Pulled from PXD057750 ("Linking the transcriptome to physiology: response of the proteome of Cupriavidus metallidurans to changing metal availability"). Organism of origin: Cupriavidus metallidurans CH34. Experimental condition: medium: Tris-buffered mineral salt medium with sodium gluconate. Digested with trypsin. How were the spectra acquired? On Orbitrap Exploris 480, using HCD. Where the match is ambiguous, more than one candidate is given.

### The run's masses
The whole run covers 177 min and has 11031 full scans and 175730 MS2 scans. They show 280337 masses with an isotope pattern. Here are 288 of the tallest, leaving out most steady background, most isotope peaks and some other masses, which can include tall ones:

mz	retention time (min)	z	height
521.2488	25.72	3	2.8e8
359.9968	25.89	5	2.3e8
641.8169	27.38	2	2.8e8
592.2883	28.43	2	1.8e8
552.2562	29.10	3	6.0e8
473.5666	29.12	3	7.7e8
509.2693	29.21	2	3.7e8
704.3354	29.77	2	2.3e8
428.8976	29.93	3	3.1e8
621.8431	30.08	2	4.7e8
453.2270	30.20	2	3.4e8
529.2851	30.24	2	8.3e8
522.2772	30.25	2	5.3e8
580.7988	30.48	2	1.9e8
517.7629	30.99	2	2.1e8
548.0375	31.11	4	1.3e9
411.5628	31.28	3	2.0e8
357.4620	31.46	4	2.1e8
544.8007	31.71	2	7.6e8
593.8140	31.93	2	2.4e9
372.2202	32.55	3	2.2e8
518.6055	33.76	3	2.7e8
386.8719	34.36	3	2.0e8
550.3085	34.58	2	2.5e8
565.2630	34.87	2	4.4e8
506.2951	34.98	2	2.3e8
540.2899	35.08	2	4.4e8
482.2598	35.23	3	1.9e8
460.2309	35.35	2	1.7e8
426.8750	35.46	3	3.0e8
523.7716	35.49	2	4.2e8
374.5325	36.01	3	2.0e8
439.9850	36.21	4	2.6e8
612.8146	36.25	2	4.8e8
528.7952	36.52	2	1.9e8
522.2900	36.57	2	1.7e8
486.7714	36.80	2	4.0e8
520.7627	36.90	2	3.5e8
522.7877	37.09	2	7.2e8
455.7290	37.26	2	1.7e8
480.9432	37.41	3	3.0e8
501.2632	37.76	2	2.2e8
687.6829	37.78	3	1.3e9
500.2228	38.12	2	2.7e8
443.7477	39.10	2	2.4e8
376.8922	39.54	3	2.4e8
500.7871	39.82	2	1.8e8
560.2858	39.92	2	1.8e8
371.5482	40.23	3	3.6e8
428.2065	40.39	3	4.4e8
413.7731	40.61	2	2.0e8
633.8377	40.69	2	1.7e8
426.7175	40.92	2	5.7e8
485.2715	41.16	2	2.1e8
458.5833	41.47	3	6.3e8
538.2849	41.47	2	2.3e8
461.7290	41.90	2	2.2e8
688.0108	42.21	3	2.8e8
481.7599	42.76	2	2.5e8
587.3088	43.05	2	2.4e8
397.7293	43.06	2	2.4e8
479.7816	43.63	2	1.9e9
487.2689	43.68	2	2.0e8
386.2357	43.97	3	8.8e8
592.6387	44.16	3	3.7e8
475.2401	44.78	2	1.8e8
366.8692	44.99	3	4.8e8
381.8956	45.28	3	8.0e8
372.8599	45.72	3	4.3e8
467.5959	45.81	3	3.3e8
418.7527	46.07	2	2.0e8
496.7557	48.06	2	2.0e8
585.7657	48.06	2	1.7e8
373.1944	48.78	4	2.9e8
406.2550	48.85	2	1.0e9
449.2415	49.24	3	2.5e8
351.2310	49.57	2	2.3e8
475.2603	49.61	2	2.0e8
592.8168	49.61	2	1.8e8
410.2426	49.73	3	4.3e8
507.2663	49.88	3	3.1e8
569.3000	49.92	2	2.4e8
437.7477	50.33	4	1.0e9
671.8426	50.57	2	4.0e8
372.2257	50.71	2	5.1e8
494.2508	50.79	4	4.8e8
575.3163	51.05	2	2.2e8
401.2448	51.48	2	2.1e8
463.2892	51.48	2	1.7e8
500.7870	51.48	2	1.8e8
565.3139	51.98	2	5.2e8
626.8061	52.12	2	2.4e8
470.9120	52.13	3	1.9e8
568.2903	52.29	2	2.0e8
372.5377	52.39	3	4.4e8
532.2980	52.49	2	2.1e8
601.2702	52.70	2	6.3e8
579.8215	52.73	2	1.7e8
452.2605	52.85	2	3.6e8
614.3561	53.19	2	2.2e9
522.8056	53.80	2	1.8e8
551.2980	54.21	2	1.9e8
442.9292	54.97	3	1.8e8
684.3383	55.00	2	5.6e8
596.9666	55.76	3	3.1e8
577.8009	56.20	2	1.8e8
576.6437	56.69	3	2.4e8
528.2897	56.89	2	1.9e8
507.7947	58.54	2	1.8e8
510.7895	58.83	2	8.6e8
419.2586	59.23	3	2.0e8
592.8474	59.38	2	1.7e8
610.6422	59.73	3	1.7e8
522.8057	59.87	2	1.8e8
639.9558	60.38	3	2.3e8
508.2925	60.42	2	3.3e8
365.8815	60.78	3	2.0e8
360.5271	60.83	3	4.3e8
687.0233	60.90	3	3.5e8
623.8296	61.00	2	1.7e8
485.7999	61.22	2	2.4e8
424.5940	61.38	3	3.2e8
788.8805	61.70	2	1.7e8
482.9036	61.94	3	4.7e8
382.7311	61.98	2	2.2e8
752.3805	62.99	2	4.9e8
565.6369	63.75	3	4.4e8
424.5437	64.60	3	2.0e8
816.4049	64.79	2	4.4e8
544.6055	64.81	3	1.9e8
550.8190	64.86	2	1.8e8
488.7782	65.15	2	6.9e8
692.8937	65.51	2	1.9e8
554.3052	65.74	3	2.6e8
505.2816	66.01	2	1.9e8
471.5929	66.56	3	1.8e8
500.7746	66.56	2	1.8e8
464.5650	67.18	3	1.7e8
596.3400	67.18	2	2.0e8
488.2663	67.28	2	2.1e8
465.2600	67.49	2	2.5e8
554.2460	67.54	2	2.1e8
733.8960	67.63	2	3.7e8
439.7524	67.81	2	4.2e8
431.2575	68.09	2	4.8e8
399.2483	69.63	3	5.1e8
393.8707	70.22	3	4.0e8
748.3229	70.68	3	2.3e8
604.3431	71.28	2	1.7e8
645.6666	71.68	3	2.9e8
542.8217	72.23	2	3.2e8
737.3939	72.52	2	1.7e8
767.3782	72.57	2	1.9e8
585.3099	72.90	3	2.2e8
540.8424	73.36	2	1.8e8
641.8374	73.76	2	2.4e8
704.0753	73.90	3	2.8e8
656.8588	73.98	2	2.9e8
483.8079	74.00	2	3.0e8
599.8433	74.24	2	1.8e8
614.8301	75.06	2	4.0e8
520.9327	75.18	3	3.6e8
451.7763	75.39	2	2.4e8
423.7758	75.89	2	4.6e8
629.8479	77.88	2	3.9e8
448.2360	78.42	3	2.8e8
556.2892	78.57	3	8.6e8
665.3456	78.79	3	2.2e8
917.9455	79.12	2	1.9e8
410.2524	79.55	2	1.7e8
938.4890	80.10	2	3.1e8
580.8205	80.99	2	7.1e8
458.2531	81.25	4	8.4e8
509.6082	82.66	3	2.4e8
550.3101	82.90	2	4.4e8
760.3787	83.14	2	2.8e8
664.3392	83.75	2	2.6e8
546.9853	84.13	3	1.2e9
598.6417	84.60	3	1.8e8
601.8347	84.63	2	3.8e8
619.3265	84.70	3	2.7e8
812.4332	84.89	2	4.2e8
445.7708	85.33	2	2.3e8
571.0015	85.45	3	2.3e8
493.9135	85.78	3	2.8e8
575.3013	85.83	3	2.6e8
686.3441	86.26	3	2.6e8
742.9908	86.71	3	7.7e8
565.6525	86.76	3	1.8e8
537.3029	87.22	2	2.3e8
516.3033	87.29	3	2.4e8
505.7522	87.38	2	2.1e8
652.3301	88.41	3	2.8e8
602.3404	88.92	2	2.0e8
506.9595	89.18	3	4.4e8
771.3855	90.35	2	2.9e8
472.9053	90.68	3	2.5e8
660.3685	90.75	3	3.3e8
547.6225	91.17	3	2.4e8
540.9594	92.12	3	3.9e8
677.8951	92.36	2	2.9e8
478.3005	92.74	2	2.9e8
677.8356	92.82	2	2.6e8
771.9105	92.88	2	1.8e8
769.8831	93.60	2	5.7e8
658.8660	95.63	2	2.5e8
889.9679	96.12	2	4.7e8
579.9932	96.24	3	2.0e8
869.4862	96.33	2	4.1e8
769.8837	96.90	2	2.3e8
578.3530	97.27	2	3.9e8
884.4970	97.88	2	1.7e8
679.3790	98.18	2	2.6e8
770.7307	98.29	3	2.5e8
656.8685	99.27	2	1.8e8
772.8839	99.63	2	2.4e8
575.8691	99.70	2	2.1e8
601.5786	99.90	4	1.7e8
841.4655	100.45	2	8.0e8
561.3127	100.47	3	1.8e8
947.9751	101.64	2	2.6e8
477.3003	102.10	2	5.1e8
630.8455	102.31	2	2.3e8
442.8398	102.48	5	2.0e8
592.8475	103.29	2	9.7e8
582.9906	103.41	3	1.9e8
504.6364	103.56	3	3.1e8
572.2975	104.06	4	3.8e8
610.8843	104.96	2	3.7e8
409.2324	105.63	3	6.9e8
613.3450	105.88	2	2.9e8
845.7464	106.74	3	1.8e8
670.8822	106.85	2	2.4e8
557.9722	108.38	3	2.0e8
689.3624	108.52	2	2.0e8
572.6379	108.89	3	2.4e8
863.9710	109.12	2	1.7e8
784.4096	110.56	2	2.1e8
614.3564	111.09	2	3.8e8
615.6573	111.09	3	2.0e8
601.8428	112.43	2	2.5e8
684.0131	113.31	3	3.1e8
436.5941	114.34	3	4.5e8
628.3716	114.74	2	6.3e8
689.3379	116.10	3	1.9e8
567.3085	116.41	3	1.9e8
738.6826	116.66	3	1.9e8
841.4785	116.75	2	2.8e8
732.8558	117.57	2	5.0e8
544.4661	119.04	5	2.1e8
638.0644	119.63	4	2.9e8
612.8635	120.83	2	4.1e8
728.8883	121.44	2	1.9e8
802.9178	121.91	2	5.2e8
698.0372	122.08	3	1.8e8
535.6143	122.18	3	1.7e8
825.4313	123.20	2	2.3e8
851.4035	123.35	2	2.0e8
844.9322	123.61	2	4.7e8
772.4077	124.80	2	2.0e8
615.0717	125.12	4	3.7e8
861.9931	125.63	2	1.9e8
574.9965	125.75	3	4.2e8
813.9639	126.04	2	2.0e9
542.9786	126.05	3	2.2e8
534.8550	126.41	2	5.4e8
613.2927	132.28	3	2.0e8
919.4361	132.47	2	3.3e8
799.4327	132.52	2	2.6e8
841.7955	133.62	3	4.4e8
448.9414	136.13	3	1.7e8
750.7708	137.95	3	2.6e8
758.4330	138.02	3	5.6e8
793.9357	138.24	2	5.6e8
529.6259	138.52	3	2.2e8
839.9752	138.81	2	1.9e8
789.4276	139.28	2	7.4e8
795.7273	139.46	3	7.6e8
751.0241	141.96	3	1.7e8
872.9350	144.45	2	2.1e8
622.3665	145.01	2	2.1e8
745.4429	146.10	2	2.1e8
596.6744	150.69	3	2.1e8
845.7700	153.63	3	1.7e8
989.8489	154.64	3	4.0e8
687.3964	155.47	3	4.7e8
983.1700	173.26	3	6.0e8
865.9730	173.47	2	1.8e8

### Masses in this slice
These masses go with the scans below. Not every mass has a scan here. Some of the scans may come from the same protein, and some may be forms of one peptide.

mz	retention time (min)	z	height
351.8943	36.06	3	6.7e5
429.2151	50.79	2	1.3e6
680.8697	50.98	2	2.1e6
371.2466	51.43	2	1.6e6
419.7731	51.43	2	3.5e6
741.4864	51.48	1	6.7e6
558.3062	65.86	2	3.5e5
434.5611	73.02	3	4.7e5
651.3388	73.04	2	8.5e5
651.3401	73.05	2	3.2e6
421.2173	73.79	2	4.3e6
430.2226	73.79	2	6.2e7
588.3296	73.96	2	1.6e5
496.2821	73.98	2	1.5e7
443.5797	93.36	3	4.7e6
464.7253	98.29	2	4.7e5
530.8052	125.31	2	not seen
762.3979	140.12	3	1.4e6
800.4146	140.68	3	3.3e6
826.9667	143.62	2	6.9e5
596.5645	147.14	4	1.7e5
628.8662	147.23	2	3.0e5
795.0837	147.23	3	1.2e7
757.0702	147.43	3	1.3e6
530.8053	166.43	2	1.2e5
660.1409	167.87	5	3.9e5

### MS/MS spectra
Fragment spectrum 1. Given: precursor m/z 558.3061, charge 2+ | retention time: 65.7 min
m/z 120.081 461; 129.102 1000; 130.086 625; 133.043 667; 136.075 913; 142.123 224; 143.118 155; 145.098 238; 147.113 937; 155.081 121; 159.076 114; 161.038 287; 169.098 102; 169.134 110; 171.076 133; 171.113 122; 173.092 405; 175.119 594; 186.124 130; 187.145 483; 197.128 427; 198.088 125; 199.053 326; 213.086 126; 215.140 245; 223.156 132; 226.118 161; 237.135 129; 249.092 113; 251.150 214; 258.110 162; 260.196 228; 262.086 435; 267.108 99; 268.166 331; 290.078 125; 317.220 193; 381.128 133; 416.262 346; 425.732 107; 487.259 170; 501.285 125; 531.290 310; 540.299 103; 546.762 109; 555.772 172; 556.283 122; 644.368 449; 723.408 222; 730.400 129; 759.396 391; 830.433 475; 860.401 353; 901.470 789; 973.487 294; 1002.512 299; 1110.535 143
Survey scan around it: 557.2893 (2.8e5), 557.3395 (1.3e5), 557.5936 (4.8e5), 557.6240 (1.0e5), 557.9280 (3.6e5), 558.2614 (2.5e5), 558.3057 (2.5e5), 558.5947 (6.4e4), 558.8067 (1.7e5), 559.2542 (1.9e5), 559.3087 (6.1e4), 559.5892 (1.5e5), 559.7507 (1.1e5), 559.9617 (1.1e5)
Peak annotations: 901.470 -> y9; 175.119 -> y1; 187.145 -> a2; 830.433 -> y8; 644.368 -> y6; 197.128 -> b2-H2O; 759.396 -> y7; 416.262 -> y4; 268.166 -> b3-H2O; 531.290 -> y5; 1002.512 -> y10; 215.140 -> b2; 258.110 -> internal-AAD
Peptide matches: {"LTAADLDAAVR": 0.99}
Source protein: Large ribosomal subunit protein uL11 (rplK, Q1LI16)

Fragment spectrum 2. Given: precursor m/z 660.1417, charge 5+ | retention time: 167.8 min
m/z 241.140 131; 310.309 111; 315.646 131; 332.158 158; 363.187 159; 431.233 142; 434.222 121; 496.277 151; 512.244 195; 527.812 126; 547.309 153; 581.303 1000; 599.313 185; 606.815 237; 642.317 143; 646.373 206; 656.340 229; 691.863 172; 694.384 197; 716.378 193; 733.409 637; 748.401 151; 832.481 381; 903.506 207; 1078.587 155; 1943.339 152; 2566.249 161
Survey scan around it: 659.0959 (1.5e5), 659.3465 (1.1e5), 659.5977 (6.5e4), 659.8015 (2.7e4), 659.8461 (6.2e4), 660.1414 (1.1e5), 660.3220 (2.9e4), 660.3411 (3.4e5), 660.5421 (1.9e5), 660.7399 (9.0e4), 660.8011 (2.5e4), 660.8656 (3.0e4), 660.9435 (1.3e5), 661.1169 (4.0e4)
Peak annotations: none made
Peptide matches: unidentified
A peptide near this m/z would explain some peaks: FTTVLESLDAAVSVLATDK (3+, m/z 660.69): 363.187 -> y3; 434.222 -> y4; 547.309 -> y5; 646.373 -> y6; 733.409 -> y7; 832.481 -> y8

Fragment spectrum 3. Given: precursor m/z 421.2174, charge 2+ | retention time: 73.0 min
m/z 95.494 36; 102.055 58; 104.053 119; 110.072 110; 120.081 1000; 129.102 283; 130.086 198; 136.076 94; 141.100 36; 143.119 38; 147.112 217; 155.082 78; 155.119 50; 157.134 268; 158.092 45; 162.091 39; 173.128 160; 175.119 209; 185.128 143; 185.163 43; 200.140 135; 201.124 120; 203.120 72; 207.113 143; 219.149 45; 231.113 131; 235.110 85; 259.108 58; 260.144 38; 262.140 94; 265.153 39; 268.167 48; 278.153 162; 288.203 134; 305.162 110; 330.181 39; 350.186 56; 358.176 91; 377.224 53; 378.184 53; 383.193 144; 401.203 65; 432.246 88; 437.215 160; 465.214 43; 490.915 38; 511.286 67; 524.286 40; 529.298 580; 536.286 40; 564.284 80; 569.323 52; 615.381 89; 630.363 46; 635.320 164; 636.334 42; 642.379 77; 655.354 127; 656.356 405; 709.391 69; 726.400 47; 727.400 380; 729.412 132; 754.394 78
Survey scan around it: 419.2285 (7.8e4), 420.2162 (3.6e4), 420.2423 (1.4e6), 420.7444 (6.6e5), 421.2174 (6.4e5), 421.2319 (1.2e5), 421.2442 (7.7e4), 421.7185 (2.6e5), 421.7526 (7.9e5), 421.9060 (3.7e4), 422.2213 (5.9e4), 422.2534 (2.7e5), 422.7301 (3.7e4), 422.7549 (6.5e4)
Peak annotations: 120.081 -> imm F; 129.102 -> y1-H2O; 147.112 -> y1; 130.086 -> y1-NH3; 278.153 -> y2; 207.113 -> a2; 104.053 -> imm M; 235.110 -> b2; 564.284 -> b5; 754.394 -> y6; 377.224 -> y3; 378.184 -> internal-FT(-18.01)F; 465.214 -> b4; 524.286 -> y4; 536.286 -> a5; 330.181 -> internal-T(-18.01)FV; 260.144 -> y2-H2O
Peptide matches: {"SFT(-18.01)FVMK": 0.75}
Source protein: Large ribosomal subunit protein uL11 (rplK, Q1LI16), if the peptide is right

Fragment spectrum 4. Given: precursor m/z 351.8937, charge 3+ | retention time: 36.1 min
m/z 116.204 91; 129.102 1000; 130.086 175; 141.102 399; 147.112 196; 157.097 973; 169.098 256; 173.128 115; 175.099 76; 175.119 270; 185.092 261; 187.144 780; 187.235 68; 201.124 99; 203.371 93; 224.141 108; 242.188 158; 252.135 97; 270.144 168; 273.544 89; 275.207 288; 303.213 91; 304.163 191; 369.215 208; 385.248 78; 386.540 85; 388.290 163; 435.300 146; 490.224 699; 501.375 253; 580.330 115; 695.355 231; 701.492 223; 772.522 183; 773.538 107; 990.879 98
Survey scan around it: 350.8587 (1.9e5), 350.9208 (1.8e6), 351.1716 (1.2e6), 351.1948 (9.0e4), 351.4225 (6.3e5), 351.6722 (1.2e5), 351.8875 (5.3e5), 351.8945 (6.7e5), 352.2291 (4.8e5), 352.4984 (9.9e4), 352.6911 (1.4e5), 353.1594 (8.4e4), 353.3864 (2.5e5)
Peak annotations: 129.102 -> y1-H2O; 157.097 -> a2; 275.207 -> y2; 185.092 -> b2; 501.375 -> y4; 701.492 -> y6; 369.215 -> internal-PATV; 147.112 -> y1; 772.522 -> y7; 130.086 -> y1-NH3; 270.144 -> internal-PAT; 388.290 -> y3; 252.135 -> internal-PAT-H2O
Peptide matches: {"SPPATVLIKK": 0.99}
Source protein: Large ribosomal subunit protein uL11 (rplK, Q1LI16)

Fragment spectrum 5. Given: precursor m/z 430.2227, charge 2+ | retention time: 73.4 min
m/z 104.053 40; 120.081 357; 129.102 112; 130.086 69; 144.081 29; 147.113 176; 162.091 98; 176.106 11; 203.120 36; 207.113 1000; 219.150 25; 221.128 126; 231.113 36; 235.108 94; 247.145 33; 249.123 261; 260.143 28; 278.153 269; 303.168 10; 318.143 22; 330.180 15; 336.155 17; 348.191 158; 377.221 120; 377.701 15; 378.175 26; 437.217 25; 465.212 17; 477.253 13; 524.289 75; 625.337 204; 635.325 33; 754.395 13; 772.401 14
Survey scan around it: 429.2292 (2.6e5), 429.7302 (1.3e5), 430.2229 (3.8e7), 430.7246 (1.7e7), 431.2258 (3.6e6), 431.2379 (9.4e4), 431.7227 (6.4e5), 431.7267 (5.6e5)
Peak annotations: 207.113 -> a2; 120.081 -> imm F; 278.153 -> y2; 249.123 -> internal-FT; 625.337 -> y5; 147.113 -> y1; 348.191 -> internal-TFV; 221.128 -> internal-FT-CO; 377.221 -> y3; 129.102 -> y1-H2O; 235.108 -> b2; 524.289 -> y4; 130.086 -> y1-NH3; 104.053 -> imm M; 231.113 -> internal-FT-H2O; 247.145 -> internal-FV; 260.143 -> y2-H2O; 219.150 -> internal-FV-CO; 318.143 -> b3-H2O; 336.155 -> b3; 465.212 -> b4-H2O; 377.701 -> y6-H2O 2+; 330.180 -> internal-TFV-H2O; 772.401 -> y6; 754.395 -> y6-H2O
Peptide matches: {"SFTFVMK": 0.99}
Source protein: Large ribosomal subunit protein uL11 (rplK, Q1LI16)

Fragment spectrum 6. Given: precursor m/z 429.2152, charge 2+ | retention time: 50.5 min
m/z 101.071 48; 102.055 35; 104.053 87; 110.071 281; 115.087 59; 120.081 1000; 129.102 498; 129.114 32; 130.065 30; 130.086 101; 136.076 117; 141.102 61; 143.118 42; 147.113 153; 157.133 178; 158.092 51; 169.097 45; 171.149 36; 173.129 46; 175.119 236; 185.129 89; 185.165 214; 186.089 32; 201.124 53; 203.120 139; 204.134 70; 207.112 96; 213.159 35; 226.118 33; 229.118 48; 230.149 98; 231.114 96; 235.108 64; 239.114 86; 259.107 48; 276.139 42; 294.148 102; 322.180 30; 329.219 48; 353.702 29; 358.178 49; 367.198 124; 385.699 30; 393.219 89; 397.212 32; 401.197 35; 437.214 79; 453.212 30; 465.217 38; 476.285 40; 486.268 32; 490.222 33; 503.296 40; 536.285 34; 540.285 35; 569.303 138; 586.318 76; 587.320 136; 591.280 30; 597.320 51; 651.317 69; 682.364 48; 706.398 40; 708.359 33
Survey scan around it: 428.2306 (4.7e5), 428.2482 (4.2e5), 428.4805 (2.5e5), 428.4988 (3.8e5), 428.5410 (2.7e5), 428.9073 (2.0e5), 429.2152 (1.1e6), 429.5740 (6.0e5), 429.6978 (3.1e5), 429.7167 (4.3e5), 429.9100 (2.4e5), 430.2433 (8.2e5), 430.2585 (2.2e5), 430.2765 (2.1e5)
Peak annotations: 120.081 -> imm F; 129.102 -> y1-H2O; 147.113 -> y1; 294.148 -> y2; 130.086 -> y1-NH3; 230.149 -> y2-CH4SO; 207.112 -> a2; 393.219 -> y3; 104.053 -> imm M; 235.108 -> b2; 329.219 -> y3-CH4SO; 276.139 -> y2-H2O; 476.285 -> y4-CH4SO; 465.217 -> b4; 540.285 -> y4; 385.699 -> y6 2+; 353.702 -> y6-CH4SO 2+
Peptide matches: {"SFT(-18.01)FVM(+15.99)K": 0.75}
Source protein: Large ribosomal subunit protein uL11 (rplK, Q1LI16), if the peptide is right

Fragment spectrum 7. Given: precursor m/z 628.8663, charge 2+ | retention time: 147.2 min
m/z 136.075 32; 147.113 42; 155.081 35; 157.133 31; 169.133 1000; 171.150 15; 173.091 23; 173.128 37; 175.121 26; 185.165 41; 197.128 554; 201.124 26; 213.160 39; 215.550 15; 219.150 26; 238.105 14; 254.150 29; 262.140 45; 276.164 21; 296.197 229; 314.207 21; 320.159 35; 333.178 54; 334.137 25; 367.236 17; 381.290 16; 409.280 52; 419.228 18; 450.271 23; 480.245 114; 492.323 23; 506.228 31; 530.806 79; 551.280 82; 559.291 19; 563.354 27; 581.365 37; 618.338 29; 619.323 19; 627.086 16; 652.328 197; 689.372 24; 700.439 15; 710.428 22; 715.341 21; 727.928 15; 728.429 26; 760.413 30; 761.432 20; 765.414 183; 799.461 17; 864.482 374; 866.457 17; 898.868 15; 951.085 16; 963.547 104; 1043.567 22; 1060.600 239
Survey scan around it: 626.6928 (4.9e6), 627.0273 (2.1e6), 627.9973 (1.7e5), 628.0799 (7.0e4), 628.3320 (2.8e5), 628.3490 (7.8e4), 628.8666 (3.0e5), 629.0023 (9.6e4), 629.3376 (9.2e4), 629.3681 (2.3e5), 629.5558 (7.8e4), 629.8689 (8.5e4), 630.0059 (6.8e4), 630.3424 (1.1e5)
Peak annotations: 169.133 -> a2; 197.128 -> b2; 864.482 -> y8; 1060.600 -> y10; 296.197 -> internal-VPV; 652.328 -> y6; 765.414 -> y7; 480.245 -> y4; 963.547 -> y9; 551.280 -> y5; 530.806 -> y10 2+; 333.178 -> y3; 409.280 -> internal-PVVI; 262.140 -> y2; 147.113 -> y1; 185.165 -> internal-VI-CO; 213.160 -> internal-VI; 581.365 -> internal-PVVITA; 320.159 -> internal-TAF; 155.081 -> internal-TA-H2O; 334.137 -> internal-FAD; 492.323 -> b5; 173.091 -> internal-TA; 1043.567 -> y10-NH3; 314.207 -> internal-VIT
Peptide matches: {"PVPVVITAFADK": 0.99}
Source protein: Large ribosomal subunit protein uL11 (rplK, Q1LI16)

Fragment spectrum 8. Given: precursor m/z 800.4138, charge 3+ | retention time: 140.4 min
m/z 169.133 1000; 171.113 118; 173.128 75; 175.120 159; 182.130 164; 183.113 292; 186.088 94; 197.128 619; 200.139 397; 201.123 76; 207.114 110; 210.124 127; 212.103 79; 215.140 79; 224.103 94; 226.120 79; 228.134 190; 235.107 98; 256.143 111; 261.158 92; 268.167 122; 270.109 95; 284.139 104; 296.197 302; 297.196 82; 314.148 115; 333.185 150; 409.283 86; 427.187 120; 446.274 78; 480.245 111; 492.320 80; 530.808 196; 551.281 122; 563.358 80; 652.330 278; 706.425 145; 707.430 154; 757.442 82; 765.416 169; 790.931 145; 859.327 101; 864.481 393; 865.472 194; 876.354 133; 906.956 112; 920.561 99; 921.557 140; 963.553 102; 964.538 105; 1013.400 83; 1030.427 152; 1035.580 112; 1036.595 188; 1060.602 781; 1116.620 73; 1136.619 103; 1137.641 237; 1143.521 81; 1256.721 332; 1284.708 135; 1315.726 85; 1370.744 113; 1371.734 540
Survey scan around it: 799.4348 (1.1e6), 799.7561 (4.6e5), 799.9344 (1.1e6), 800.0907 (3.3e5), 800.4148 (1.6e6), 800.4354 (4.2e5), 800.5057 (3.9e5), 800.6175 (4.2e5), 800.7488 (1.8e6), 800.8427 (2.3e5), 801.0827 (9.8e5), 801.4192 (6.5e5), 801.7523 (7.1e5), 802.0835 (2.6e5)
Compared with scan 7, this peptide measures about 1142.50 Da heavier. Recurring here: that scan's y4, y5, y6, y7, y8, y9, y10 and y10 2+.
Peak annotations: 1060.602 -> y10; 864.481 -> y8; 1256.721 -> y12; 296.197 -> internal-VPV; 652.330 -> y6; 530.808 -> y10 2+; 765.416 -> y7; 1030.427 -> b10; 876.354 -> b8; 551.281 -> y5; 268.167 -> internal-PGL; 314.148 -> b3; 480.245 -> y4; 963.553 -> y9; 859.327 -> b8-NH3; 186.088 -> b2; 409.283 -> internal-PVVI; 1013.400 -> b10-NH3; 1143.521 -> b11; 492.320 -> internal-PVPVV
Peptide matches: {"NAQTQGM(+15.99)EPGLPVPVVITAFADK": 0.99}
Source protein: Large ribosomal subunit protein uL11 (rplK, Q1LI16)

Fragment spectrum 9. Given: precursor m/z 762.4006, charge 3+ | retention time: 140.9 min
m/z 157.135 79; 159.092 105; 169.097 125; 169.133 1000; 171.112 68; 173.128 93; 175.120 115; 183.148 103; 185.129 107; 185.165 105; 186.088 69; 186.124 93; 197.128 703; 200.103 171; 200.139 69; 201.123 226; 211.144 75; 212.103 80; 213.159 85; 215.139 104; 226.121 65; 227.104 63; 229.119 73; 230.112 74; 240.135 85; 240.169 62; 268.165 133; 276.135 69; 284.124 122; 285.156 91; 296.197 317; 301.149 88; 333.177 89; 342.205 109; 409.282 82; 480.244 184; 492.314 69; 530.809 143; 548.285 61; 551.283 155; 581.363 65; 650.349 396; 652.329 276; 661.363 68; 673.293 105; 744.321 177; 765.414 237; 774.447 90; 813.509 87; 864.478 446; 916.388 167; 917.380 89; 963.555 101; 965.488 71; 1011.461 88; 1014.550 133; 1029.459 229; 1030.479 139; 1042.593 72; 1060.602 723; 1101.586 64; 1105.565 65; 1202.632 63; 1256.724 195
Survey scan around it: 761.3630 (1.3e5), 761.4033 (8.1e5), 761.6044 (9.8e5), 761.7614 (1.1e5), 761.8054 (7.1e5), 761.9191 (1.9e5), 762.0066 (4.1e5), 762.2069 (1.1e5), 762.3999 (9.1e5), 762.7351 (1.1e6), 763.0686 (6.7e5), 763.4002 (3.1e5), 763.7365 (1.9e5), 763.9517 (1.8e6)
Compared with scan 8, this peptide measures about 114.04 Da lighter. Shared peaks include that scan's y5, y6, y7, y8, y9, y10, y10 2+ and y12. Moved by the same mass: that scan's b3 to 200.103 (b2 here), b10 to 916.388 (b9 here), b11 to 1029.459 (b10 here).
Peak annotations: 1060.602 -> y10; 864.478 -> y8; 296.197 -> internal-VPV; 652.329 -> y6; 765.414 -> y7; 1029.459 -> b10; 1256.724 -> y12; 480.244 -> y4; 200.103 -> b2; 916.388 -> b9; 551.283 -> y5; 530.809 -> y10 2+; 268.165 -> internal-PGL; 284.124 -> b3-NH3; 963.555 -> y9; 333.177 -> y3; 301.149 -> b3; 1011.461 -> b10-H2O; 409.282 -> internal-PVVI; 1042.593 -> y10-H2O; 492.314 -> internal-PVPVV; 581.363 -> internal-PVVITA
Peptide matches: {"AQTQGM(+15.99)EPGLPVPVVITAFADK": 0.75, "AQTQGMEP(+15.99)GLPVPVVITAFADK": 0.25}
The site of the modification is ambiguous.
Source protein: Large ribosomal subunit protein uL11 (rplK, Q1LI16)

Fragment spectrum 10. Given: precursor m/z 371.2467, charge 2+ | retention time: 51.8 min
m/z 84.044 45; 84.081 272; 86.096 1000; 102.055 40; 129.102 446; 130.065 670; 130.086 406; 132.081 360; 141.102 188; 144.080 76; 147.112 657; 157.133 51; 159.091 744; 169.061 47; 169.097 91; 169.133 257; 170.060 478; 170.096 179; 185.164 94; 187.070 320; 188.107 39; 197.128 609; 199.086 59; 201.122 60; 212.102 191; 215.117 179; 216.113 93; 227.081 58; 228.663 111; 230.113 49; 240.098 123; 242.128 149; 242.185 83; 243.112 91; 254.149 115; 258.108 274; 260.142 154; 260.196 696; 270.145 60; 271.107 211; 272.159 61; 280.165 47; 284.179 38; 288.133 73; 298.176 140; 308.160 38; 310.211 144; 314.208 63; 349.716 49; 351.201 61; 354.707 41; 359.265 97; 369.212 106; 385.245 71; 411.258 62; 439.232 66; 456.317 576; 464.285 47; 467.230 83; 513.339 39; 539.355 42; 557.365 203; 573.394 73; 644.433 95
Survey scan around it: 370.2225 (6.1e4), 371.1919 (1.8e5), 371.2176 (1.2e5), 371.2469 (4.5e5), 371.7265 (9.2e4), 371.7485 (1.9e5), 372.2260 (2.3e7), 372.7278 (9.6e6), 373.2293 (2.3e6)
Peak annotations: 86.096 -> imm L/I; 260.196 -> y2; 147.112 -> y1; 129.102 -> y1-H2O; 130.086 -> y1-NH3; 84.081 -> imm K-NH3; 141.102 -> a2; 254.149 -> internal-ATV-H2O; 369.212 -> b4; 644.433 -> y6; 169.097 -> b2; 242.185 -> y2-H2O; 573.394 -> y5; 385.245 -> internal-ATVL; 314.208 -> y6-NH3 2+; 351.201 -> b4-H2O; 272.159 -> internal-ATV; 270.145 -> b3; 464.285 -> b5-H2O
Peptide matches: {"PATVLIK": 0.99}
Source protein: Large ribosomal subunit protein uL11 (rplK, Q1LI16)

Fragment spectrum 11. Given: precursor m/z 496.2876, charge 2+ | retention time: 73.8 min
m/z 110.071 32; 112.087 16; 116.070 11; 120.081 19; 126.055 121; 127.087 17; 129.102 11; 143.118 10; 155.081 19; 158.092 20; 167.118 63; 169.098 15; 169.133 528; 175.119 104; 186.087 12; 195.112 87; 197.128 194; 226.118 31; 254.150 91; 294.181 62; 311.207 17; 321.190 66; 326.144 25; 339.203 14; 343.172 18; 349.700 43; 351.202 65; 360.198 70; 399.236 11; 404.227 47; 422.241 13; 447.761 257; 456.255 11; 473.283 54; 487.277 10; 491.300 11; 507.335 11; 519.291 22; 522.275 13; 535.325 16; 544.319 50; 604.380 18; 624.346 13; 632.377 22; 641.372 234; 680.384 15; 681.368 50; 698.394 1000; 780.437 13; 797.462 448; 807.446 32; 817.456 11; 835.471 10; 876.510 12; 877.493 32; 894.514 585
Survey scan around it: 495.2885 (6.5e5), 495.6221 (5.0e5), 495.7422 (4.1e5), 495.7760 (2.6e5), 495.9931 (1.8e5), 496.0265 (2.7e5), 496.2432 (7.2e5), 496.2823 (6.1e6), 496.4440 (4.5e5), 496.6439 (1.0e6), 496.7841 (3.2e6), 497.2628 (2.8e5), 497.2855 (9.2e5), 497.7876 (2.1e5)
Peak annotations: 698.394 -> y7; 894.514 -> y9; 169.133 -> internal-PV-CO; 797.462 -> y8; 447.761 -> y9 2+; 641.372 -> y6; 197.128 -> internal-PV; 175.119 -> y1; 254.150 -> internal-PVG; 195.112 -> b2; 360.198 -> y3; 321.190 -> y6 2+; 351.202 -> b4; 167.118 -> a2; 294.181 -> b3; 473.283 -> y4; 681.368 -> y7-NH3; 544.319 -> y5; 349.700 -> y7 2+; 877.493 -> y9-NH3; 226.118 -> internal-GPA; 632.377 -> b7; 519.291 -> b6; 158.092 -> y1-NH3; 155.081 -> internal-GP; 604.380 -> a7; 343.172 -> y3-NH3; 127.087 -> internal-GP-CO; 535.325 -> internal-PVGPAL; 112.087 -> imm R-NH3; 169.098 -> internal-PA; 339.203 -> internal-GPAL; 624.346 -> y6-NH3; 780.437 -> y8-NH3; 422.241 -> internal-PVGPA; 186.087 -> internal-GQ; 491.300 -> a6; 817.456 -> b9; 399.236 -> y8 2+; 456.255 -> y4-NH3; 487.277 -> p-H2O 2+
Peptide matches: {"PPVGPALGQR": 0.99}
Source protein: Large ribosomal subunit protein uL11 (rplK, Q1LI16)

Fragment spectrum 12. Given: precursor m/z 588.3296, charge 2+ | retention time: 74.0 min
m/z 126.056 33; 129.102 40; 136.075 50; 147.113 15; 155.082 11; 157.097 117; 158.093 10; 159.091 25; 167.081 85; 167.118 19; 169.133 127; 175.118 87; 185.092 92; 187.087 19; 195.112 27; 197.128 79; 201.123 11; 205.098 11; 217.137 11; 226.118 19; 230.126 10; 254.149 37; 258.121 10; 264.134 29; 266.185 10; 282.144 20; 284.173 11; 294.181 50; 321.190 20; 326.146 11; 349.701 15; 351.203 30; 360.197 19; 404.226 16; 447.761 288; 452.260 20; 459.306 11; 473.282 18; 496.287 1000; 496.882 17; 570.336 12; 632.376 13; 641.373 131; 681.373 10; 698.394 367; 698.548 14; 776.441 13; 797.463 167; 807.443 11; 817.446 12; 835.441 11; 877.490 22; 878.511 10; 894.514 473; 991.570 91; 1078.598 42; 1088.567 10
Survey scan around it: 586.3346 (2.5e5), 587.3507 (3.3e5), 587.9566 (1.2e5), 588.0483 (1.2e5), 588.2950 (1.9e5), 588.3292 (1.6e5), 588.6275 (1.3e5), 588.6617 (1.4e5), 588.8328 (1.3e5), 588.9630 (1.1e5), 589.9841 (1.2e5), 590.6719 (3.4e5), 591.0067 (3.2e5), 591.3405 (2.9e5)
Against scan 11, this peptide measures about 184.08 Da heavier. Shared peaks include scan 11's y4, y6, y6 2+, y7, y7 2+, y8, y9 and y9 2+.
Peak annotations: 496.287 -> y10 2+; 894.514 -> y9; 698.394 -> y7; 447.761 -> y9 2+; 797.463 -> y8; 641.373 -> y6; 169.133 -> internal-PV-CO; 157.097 -> a2; 185.092 -> b2; 991.570 -> y10; 175.118 -> y1; 167.081 -> b2-H2O; 197.128 -> internal-PV; 294.181 -> internal-PPV; 1078.598 -> y11; 254.149 -> a3; 351.203 -> internal-PPVG; 264.134 -> b3-H2O; 195.112 -> internal-PP; 877.490 -> y9-NH3; 321.190 -> y6 2+; 282.144 -> b3; 167.118 -> internal-PP-CO; 226.118 -> internal-GPA; 360.197 -> y3; 473.282 -> y4; 349.701 -> y7 2+; 155.082 -> internal-GP; 681.373 -> y7-NH3; 158.093 -> y1-NH3
Peptide matches: {"PSPPVGPALGQR": 0.99}
Source protein: Large ribosomal subunit protein uL11 (rplK, Q1LI16)

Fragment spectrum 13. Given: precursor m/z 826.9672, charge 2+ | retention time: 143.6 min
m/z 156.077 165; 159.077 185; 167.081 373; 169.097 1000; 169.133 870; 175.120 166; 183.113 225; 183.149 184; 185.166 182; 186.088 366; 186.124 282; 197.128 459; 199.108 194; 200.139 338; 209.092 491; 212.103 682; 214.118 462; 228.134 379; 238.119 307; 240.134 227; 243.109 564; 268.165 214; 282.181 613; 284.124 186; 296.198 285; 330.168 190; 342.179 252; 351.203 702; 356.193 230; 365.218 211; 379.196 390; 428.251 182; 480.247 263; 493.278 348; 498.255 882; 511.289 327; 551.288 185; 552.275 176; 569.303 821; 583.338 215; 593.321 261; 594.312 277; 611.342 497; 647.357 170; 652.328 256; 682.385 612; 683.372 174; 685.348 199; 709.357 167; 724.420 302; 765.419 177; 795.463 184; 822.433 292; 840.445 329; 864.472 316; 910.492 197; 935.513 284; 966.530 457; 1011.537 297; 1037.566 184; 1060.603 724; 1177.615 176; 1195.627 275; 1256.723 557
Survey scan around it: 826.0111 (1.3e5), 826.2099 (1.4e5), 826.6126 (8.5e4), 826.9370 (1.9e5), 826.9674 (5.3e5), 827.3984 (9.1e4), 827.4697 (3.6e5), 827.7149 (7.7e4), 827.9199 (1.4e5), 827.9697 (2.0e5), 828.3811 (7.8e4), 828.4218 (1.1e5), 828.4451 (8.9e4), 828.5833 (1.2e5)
Against scan 7, the neutral mass is about 396.20 Da heavier. The peaks in common include scan 7's y4, y5, y6, y7, y8 and y10. Moved by the same mass: that scan's b2 to 593.321 (b6 here).
Peak annotations: 1060.603 -> y10; 1256.723 -> y12; 209.092 -> b2-H2O; 379.196 -> b4-H2O; 864.472 -> y8; 480.247 -> y4; 593.321 -> b6; 652.328 -> y6; 199.108 -> a2; 284.124 -> b3; 551.288 -> y5; 765.419 -> y7
Peptide matches: {"EPGLPVPVVITAFADK": 0.99}
Source protein: Large ribosomal subunit protein uL11 (rplK, Q1LI16)

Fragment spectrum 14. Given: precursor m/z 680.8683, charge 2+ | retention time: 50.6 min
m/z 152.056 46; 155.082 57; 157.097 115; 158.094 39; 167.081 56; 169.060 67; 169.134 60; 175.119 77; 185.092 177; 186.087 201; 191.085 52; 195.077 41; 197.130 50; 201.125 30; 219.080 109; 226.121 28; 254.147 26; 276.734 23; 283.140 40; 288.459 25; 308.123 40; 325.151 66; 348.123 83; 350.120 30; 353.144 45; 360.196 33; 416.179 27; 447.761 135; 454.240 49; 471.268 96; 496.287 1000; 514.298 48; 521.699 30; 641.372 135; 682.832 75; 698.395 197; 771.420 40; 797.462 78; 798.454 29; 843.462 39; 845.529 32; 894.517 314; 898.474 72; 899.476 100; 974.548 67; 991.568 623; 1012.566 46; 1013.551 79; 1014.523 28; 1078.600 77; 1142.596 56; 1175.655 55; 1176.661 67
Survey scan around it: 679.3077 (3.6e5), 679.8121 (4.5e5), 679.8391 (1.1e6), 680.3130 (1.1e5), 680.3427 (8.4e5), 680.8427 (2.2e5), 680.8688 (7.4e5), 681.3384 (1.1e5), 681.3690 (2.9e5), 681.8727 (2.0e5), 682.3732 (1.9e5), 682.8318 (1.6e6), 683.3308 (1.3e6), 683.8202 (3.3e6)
Against scan 12, the neutral mass is about 185.08 Da heavier. The peaks in common include that scan's y6, y7, y8, y9, y9 2+, y10, y10 2+ and y11.
Peak annotations: 496.287 -> y10 2+; 991.568 -> y10; 894.517 -> y9; 186.087 -> b2; 698.395 -> y7; 185.092 -> internal-PS; 641.372 -> y6; 447.761 -> y9 2+; 157.097 -> internal-VG; 797.462 -> y8; 1078.600 -> y11; 175.119 -> y1; 1176.661 -> y12 iso1; 974.548 -> y10-NH3; 169.060 -> b2-NH3; 169.134 -> internal-PV-CO; 155.082 -> internal-GP; 167.081 -> internal-PS-H2O; 1175.655 -> y12; 197.130 -> internal-PV; 353.144 -> b4-NH3; 283.140 -> b3; 158.094 -> a2; 360.196 -> y3; 226.121 -> internal-GPA
Peptide matches: {"ANPSPPVGPALGQR": 0.99}
Source protein: Large ribosomal subunit protein uL11 (rplK, Q1LI16)

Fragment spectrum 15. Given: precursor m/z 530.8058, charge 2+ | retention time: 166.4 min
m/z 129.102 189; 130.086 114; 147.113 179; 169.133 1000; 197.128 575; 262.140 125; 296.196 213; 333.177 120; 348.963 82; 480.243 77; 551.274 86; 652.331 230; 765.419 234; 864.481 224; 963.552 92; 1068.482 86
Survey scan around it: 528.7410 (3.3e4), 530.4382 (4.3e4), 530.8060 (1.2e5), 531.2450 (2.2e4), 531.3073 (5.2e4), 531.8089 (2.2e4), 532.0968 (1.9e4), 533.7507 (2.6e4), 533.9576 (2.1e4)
Relative to scan 7, the neutral mass is about 196.12 Da lighter. The peaks in common include that scan's y2, y3, y4, y5, y6, y7, y8 and y9. Moved by the same mass: scan 7's b5 to 296.196 (b3 here).
Peak annotations: 169.133 -> a2; 197.128 -> b2; 765.419 -> y7; 652.331 -> y6; 864.481 -> y8; 296.196 -> b3; 129.102 -> y1-H2O; 147.113 -> y1; 262.140 -> y2; 333.177 -> y3; 130.086 -> y1-NH3; 963.552 -> y9; 551.274 -> y5; 480.243 -> y4
Peptide matches: {"PVVITAFADK": 0.99}
Source protein: Large ribosomal subunit protein uL11 (rplK, Q1LI16)

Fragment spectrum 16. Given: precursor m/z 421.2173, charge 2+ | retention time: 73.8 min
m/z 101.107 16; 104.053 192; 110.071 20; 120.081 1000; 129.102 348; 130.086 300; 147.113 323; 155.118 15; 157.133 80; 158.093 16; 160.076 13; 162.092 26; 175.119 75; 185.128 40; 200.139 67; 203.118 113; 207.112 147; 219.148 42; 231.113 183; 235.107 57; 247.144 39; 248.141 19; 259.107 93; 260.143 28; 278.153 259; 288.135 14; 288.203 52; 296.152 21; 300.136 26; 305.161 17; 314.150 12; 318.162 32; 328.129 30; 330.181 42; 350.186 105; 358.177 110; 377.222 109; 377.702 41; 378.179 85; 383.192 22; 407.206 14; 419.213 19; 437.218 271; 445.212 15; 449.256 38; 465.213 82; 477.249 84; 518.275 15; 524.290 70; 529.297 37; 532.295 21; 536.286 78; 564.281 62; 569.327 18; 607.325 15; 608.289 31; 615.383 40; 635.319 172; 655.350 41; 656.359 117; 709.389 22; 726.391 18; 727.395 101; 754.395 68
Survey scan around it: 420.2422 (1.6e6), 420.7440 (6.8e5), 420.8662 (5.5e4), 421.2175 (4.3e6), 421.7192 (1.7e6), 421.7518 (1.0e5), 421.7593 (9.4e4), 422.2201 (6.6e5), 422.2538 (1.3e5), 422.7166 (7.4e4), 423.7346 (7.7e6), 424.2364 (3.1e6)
Relative to scan 5, this peptide measures about 18.01 Da lighter. The peaks in common include that scan's b2, y1, y2, y3 and y4. Moved by the same mass: scan 5's y5 to 607.325, y6 to 754.395.
Peak annotations: 120.081 -> imm F; 129.102 -> y1-H2O; 147.113 -> y1; 130.086 -> y1-NH3; 437.218 -> a4; 278.153 -> y2; 104.053 -> imm M; 231.113 -> internal-FT(-18.01); 207.112 -> a2; 203.118 -> internal-FT(-18.01)-CO; 377.222 -> y3; 378.179 -> internal-FT(-18.01)F; 477.249 -> internal-FT(-18.01)FV; 465.213 -> b4; 536.286 -> a5; 524.290 -> y4; 754.395 -> y6; 564.281 -> b5; 235.107 -> b2; 330.181 -> internal-T(-18.01)FV; 219.148 -> internal-FV-CO; 377.702 -> y6 2+; 247.144 -> internal-FV; 260.143 -> y2-H2O; 300.136 -> b3-H2O; 101.107 -> imm K; 607.325 -> y5
Peptide matches: {"SFT(-18.01)FVMK": 0.90}
Source protein: Large ribosomal subunit protein uL11 (rplK, Q1LI16)

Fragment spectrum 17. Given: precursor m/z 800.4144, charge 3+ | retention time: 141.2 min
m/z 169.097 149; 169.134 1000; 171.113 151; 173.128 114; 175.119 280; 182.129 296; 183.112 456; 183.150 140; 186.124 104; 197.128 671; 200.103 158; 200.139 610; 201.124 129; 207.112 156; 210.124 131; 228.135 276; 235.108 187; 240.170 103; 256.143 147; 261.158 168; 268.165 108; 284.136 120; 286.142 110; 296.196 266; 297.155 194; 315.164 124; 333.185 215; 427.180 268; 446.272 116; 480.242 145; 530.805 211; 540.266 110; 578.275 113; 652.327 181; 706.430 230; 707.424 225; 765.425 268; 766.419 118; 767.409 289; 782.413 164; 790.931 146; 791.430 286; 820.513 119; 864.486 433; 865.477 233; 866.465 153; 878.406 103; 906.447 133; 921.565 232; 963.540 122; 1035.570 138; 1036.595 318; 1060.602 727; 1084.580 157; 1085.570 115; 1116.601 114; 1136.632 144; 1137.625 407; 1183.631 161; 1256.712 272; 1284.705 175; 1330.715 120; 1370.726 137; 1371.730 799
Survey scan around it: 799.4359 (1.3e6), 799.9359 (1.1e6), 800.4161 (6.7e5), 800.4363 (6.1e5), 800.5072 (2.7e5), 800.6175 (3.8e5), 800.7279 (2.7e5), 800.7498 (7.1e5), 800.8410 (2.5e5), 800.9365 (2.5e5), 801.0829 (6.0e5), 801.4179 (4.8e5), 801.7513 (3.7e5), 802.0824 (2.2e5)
The same precursor as scan 8. Shared peaks include scan 8's y4, y6, y7, y8, y9, y10, y10 2+ and y12.
Peak annotations: 1060.602 -> y10; 864.486 -> y8; 1256.712 -> y12; 765.425 -> y7; 530.805 -> y10 2+; 652.327 -> y6; 480.242 -> y4; 315.164 -> y3-H2O; 963.540 -> y9
Peptide matches: {"NAQTQGM(+15.99)EPGLPVPVVITAFADK": 0.70, "NAQTQGMEP(+15.99)GLPVPVVITAFADK": 0.20}
The site of the modification is ambiguous.
Source protein: Large ribosomal subunit protein uL11 (rplK, Q1LI16)

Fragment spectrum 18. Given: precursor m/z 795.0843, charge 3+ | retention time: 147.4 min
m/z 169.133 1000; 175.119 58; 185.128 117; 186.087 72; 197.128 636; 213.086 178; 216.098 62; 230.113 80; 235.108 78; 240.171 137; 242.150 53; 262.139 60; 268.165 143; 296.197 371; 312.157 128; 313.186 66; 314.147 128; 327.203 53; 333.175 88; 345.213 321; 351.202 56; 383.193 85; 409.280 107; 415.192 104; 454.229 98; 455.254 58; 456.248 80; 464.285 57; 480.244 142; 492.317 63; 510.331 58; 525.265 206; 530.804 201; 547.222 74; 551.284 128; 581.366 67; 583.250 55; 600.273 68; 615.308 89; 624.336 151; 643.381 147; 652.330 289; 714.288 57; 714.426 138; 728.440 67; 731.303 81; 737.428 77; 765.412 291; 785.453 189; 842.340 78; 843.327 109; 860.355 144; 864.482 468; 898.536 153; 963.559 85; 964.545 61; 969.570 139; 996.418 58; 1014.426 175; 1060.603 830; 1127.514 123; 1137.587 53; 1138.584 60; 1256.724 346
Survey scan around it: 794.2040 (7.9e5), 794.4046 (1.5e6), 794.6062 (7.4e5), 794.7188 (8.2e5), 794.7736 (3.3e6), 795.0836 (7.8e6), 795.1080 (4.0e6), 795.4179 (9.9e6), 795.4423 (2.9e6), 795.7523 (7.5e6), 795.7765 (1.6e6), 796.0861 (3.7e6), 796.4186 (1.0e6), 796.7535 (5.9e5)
Compared with scan 8, this peptide measures about 15.99 Da lighter. Recurring here: scan 8's y5, y6, y7, y8, y9, y10, y10 2+ and y12. Shifted by that mass: scan 8's b8 to 860.355, b10 to 1014.426, b11 to 1127.514.
Peak annotations: 169.133 -> internal-PV-CO; 1060.603 -> y10; 197.128 -> internal-PV; 864.482 -> y8; 296.197 -> internal-VPV; 1256.724 -> y12; 765.412 -> y7; 652.330 -> y6; 530.804 -> y10 2+; 1014.426 -> b10; 860.355 -> b8; 268.165 -> internal-PGL; 480.244 -> y4; 551.284 -> y5; 314.147 -> b3; 1127.514 -> b11; 843.327 -> b8-NH3; 409.280 -> internal-PVVI; 415.192 -> b4; 333.175 -> y3; 963.559 -> y9; 731.303 -> b7; 230.113 -> internal-QT; 842.340 -> b8-H2O; 186.087 -> b2; 600.273 -> b6; 581.366 -> internal-PVVITA; 492.317 -> internal-PVPVV; 262.139 -> y2; 510.331 -> internal-PVVIT; 996.418 -> b10-H2O; 714.288 -> b7-NH3; 464.285 -> internal-PGLPV; 583.250 -> b6-NH3
Peptide matches: {"NAQTQGMEPGLPVPVVITAFADK": 0.99}
Source protein: Large ribosomal subunit protein uL11 (rplK, Q1LI16)

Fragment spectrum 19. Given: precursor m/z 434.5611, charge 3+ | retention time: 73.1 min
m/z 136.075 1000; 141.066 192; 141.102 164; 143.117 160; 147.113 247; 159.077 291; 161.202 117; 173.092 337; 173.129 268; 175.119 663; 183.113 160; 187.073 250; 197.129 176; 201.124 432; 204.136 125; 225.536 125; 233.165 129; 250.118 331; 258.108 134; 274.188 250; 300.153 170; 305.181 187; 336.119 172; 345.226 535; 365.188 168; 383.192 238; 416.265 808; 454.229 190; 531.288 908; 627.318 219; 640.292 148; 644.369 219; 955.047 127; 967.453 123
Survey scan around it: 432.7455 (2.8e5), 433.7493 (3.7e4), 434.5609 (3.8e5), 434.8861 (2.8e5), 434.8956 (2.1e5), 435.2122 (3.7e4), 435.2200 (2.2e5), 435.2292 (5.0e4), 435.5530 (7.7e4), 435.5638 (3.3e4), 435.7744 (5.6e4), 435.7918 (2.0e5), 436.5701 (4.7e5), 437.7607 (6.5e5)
Against scan 1, this peptide measures about 186.06 Da heavier. Shared peaks include that scan's y1, y4, y5 and y6.
Peak annotations: 531.288 -> y5; 416.265 -> y4; 175.119 -> y1; 345.226 -> y3; 173.092 -> internal-TA; 159.077 -> a2; 274.188 -> y2; 187.073 -> b2; 383.192 -> b4-H2O; 644.369 -> y6; 454.229 -> b5-H2O; 300.153 -> b3; 640.292 -> b7-H2O; 258.108 -> internal-AAD
Peptide matches: {"ADLTAADLDAAVR": 0.99}
Source protein: Large ribosomal subunit protein uL11 (rplK, Q1LI16)

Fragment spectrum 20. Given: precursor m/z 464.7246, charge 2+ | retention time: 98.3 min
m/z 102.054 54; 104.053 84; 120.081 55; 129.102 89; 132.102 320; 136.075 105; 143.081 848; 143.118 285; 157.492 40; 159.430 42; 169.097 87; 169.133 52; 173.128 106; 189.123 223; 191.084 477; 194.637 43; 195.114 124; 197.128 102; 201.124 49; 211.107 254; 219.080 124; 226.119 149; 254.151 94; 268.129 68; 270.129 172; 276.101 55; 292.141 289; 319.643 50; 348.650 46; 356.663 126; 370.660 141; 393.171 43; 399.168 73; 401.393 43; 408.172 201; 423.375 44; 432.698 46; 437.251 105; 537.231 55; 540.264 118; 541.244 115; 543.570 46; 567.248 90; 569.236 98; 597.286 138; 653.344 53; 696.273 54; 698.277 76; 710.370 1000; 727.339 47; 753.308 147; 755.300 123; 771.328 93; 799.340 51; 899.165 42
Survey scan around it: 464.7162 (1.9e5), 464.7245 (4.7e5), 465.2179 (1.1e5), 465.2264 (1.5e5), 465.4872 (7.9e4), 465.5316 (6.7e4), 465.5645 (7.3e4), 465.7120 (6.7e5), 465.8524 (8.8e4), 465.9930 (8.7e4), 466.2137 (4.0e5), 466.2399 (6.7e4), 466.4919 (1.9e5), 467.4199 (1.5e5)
Peak annotations: 710.370 -> y7; 191.084 -> a2; 132.102 -> y1; 189.123 -> y2; 219.080 -> b2; 540.264 -> y5; 104.053 -> imm M; 276.101 -> b3; 653.344 -> y6
Peptide matches: {"SMGITVEGL plus a sodium ion in place of a proton (+21.982 Da), site not determined": 0.90}
Source protein: Large ribosomal subunit protein uL11 (rplK, Q1LI16)

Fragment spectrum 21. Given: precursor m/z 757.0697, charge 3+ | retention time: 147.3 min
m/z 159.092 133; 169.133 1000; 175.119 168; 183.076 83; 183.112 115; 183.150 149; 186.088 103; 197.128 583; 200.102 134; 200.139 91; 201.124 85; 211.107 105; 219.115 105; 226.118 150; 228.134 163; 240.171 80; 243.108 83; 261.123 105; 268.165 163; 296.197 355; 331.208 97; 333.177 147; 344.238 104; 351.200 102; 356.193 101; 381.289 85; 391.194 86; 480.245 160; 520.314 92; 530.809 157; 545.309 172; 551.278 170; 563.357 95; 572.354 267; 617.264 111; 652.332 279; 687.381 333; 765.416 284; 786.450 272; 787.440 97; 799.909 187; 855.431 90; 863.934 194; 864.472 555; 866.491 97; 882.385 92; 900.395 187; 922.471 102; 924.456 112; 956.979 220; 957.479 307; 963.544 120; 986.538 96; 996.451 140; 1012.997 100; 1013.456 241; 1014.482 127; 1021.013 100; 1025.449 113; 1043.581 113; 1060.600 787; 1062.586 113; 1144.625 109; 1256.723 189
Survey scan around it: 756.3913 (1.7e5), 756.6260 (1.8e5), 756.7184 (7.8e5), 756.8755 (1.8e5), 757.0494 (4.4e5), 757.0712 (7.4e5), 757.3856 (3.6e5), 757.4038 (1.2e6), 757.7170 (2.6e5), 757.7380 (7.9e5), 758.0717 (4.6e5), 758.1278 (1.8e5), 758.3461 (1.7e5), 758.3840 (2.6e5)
Relative to scan 18, the neutral mass is about 114.04 Da lighter. The peaks in common include that scan's y5, y6, y7, y8, y9, y10, y10 2+ and y12. Shifted by that mass: that scan's b3 to 200.102 (b2 here), b7 to 617.264 (b6 here), b10 to 900.395 (b9 here), b11 to 1013.456 (b10 here).
Peak annotations: 1060.600 -> y10; 864.472 -> y8; 296.197 -> internal-VPV; 765.416 -> y7; 652.332 -> y6; 1013.456 -> b10; 1256.723 -> y12; 900.395 -> b9; 551.278 -> y5; 268.165 -> internal-PGL; 480.245 -> y4; 530.809 -> y10 2+; 333.177 -> y3; 996.451 -> b10-NH3; 200.102 -> b2; 963.544 -> y9; 1043.581 -> y10-NH3; 617.264 -> b6; 882.385 -> b9-H2O; 391.194 -> internal-TAFA; 183.076 -> b2-NH3
Peptide matches: {"AQTQGMEPGLPVPVVITAFADK": 0.99}
Source protein: Large ribosomal subunit protein uL11 (rplK, Q1LI16)

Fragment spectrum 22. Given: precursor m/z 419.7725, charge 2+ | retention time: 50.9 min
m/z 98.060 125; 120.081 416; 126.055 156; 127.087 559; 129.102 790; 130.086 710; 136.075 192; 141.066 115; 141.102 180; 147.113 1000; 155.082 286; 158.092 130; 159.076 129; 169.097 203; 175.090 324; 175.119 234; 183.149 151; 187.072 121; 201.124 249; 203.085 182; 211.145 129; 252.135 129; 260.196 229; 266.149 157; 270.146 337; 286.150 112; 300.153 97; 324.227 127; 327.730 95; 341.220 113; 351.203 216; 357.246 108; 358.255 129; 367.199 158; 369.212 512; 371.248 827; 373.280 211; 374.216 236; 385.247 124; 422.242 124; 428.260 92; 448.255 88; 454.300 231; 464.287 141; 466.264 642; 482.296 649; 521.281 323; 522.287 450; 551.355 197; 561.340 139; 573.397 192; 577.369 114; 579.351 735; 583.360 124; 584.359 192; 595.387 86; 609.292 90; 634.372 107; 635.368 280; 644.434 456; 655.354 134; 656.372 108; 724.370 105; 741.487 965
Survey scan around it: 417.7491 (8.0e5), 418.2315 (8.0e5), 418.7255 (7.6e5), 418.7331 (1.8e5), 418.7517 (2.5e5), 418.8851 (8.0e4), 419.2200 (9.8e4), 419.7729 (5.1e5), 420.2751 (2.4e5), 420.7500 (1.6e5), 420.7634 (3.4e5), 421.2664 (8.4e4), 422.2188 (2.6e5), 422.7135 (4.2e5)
Against scan 10, this peptide measures about 97.05 Da heavier. The two peak together, so the shorter may have broken off the longer in the ion source. The peaks in common include that scan's y1, y2, y5 and y6. Shifted by that mass: scan 10's b2 to 266.149 (b3 here), b3 to 367.199 (b4 here), b4 to 466.264 (b5 here).
Peak annotations: 147.113 -> y1; 741.487 -> y7; 371.248 -> y7 2+; 129.102 -> y1-H2O; 579.351 -> b6; 130.086 -> y1-NH3; 482.296 -> internal-PATVL; 466.264 -> b5; 369.212 -> internal-PATV; 644.434 -> y6; 270.146 -> internal-PAT; 260.196 -> y2; 373.280 -> y3; 551.355 -> a6; 573.397 -> y5; 367.199 -> b4; 266.149 -> b3; 561.340 -> b6-H2O; 252.135 -> internal-PAT-H2O; 385.247 -> internal-ATVL; 448.255 -> b5-H2O
Peptide matches: {"PPATVLIK": 0.99}
Source protein: Large ribosomal subunit protein uL11 (rplK, Q1LI16)

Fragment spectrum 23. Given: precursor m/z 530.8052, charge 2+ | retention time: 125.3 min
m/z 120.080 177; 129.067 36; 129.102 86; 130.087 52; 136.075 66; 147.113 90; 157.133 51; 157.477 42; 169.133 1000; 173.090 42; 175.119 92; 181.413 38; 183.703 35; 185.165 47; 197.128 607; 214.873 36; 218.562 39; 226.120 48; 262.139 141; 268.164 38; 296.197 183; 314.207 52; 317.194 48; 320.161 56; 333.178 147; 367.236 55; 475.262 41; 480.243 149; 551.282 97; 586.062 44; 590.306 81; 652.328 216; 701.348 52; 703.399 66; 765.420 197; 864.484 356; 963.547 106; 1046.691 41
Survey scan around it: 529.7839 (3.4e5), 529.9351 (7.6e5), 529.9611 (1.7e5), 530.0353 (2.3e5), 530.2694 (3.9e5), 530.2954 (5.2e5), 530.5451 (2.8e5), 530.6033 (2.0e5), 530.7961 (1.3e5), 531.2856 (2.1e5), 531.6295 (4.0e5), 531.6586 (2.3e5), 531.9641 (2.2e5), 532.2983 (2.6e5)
The same precursor as scan 15, but 41 min earlier. The peaks in common include that scan's y2, y3, y4, y5, y6, y7, y8 and y9.
Peak annotations: 169.133 -> a2; 197.128 -> b2; 864.484 -> y8; 652.328 -> y6; 765.420 -> y7; 296.197 -> b3; 120.080 -> imm F; 480.243 -> y4; 333.178 -> y3; 262.139 -> y2; 963.547 -> y9; 551.282 -> y5; 147.113 -> y1; 129.102 -> y1-H2O; 320.161 -> internal-TAF; 314.207 -> internal-VIT; 130.087 -> y1-NH3; 173.090 -> internal-TA
Peptide matches: {"PVVITAFADK": 0.99}
Source protein: Large ribosomal subunit protein uL11 (rplK, Q1LI16)

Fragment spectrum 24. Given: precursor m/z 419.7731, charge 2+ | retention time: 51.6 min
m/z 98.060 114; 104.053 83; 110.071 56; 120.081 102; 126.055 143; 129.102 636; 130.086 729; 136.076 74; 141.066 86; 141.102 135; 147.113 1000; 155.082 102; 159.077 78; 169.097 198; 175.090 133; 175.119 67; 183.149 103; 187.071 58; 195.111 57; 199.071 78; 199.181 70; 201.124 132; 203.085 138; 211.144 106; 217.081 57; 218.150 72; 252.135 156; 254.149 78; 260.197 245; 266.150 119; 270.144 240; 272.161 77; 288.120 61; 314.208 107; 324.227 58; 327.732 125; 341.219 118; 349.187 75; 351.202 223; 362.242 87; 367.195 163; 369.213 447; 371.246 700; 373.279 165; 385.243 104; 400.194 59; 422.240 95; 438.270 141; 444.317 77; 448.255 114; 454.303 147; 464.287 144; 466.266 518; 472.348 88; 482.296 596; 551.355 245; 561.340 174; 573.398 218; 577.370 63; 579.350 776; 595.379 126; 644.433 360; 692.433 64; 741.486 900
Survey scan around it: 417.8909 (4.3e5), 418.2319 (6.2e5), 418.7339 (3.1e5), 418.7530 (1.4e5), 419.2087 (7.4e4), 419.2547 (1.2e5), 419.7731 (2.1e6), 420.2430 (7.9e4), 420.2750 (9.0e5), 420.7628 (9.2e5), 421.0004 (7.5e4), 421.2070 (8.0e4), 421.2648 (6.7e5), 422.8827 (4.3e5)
The same precursor as scan 22. Shared peaks include scan 22's b6, y1, y2, y3, y5, y6, y7 and y7 2+.
Peak annotations: 147.113 -> y1; 741.486 -> y7; 579.350 -> b6; 130.086 -> y1-NH3; 371.246 -> y7 2+; 129.102 -> y1-H2O; 482.296 -> internal-PATVL; 466.266 -> b5; 369.213 -> internal-PATV; 644.433 -> y6; 260.197 -> y2; 551.355 -> a6; 270.144 -> internal-PAT; 573.398 -> y5; 169.097 -> internal-PA; 561.340 -> b6-H2O; 373.279 -> y3; 367.195 -> b4; 252.135 -> internal-PAT-H2O; 438.270 -> a5; 141.102 -> internal-PA-CO; 201.124 -> internal-TV; 595.379 -> internal-PATVLI; 266.150 -> b3; 448.255 -> b5-H2O; 314.208 -> y6-NH3 2+; 385.243 -> internal-ATVL; 472.348 -> y4; 362.242 -> y7-H2O 2+; 254.149 -> internal-ATV-H2O; 272.161 -> internal-ATV; 349.187 -> b4-H2O; 692.433 -> b7; 195.111 -> b2
Peptide matches: {"PPATVLIK": 0.99}
Source protein: Large ribosomal subunit protein uL11 (rplK, Q1LI16)

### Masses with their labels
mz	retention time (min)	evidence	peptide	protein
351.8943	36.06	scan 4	SPPATVLIKK	rplK
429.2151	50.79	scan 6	SFT(-18.01)FVM(+15.99)K (uncertain)	rplK, if the peptide is right
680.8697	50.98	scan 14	ANPSPPVGPALGQR	rplK
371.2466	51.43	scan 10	PATVLIK	rplK
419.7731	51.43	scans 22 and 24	PPATVLIK	rplK
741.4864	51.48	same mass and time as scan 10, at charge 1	PATVLIK	rplK
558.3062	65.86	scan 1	LTAADLDAAVR	rplK
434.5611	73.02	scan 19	ADLTAADLDAAVR	rplK
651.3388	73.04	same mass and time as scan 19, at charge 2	ADLTAADLDAAVR	rplK
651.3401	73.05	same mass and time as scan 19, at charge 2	ADLTAADLDAAVR	rplK
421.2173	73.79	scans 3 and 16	SFT(-18.01)FVMK	rplK
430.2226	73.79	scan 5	SFTFVMK	rplK
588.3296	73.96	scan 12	PSPPVGPALGQR	rplK
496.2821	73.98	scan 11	PPVGPALGQR	rplK
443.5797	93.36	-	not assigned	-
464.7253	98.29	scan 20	SMGITVEGL and a sodium ion in place of a proton (+21.982 Da), position not fixed by the fragments	rplK
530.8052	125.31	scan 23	PVVITAFADK	rplK
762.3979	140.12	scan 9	AQTQGM(+15.99)EPGLPVPVVITAFADK (site uncertain)	rplK
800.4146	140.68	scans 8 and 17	NAQTQGM(+15.99)EPGLPVPVVITAFADK	rplK
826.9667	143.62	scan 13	EPGLPVPVVITAFADK	rplK
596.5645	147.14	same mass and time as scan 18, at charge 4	NAQTQGMEPGLPVPVVITAFADK	rplK
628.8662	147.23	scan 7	PVPVVITAFADK	rplK
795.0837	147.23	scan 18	NAQTQGMEPGLPVPVVITAFADK	rplK
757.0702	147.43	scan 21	AQTQGMEPGLPVPVVITAFADK	rplK
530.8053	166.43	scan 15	PVVITAFADK	rplK
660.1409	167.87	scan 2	not assigned	-

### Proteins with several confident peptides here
- Scans 1, 4, 5, 7, 8, 9, 10, 11, 12, 13, 14, 15, 16, 17, 18, 19, 20, 21, 22, 23 and 24: 15 peptides of Large ribosomal subunit protein uL11 (rplK, Q1LI16). These scans cover residues 18-31, 43-82, 115-127 and 135-143 of its 143 residues. Scans 3 and 6 may belong here too.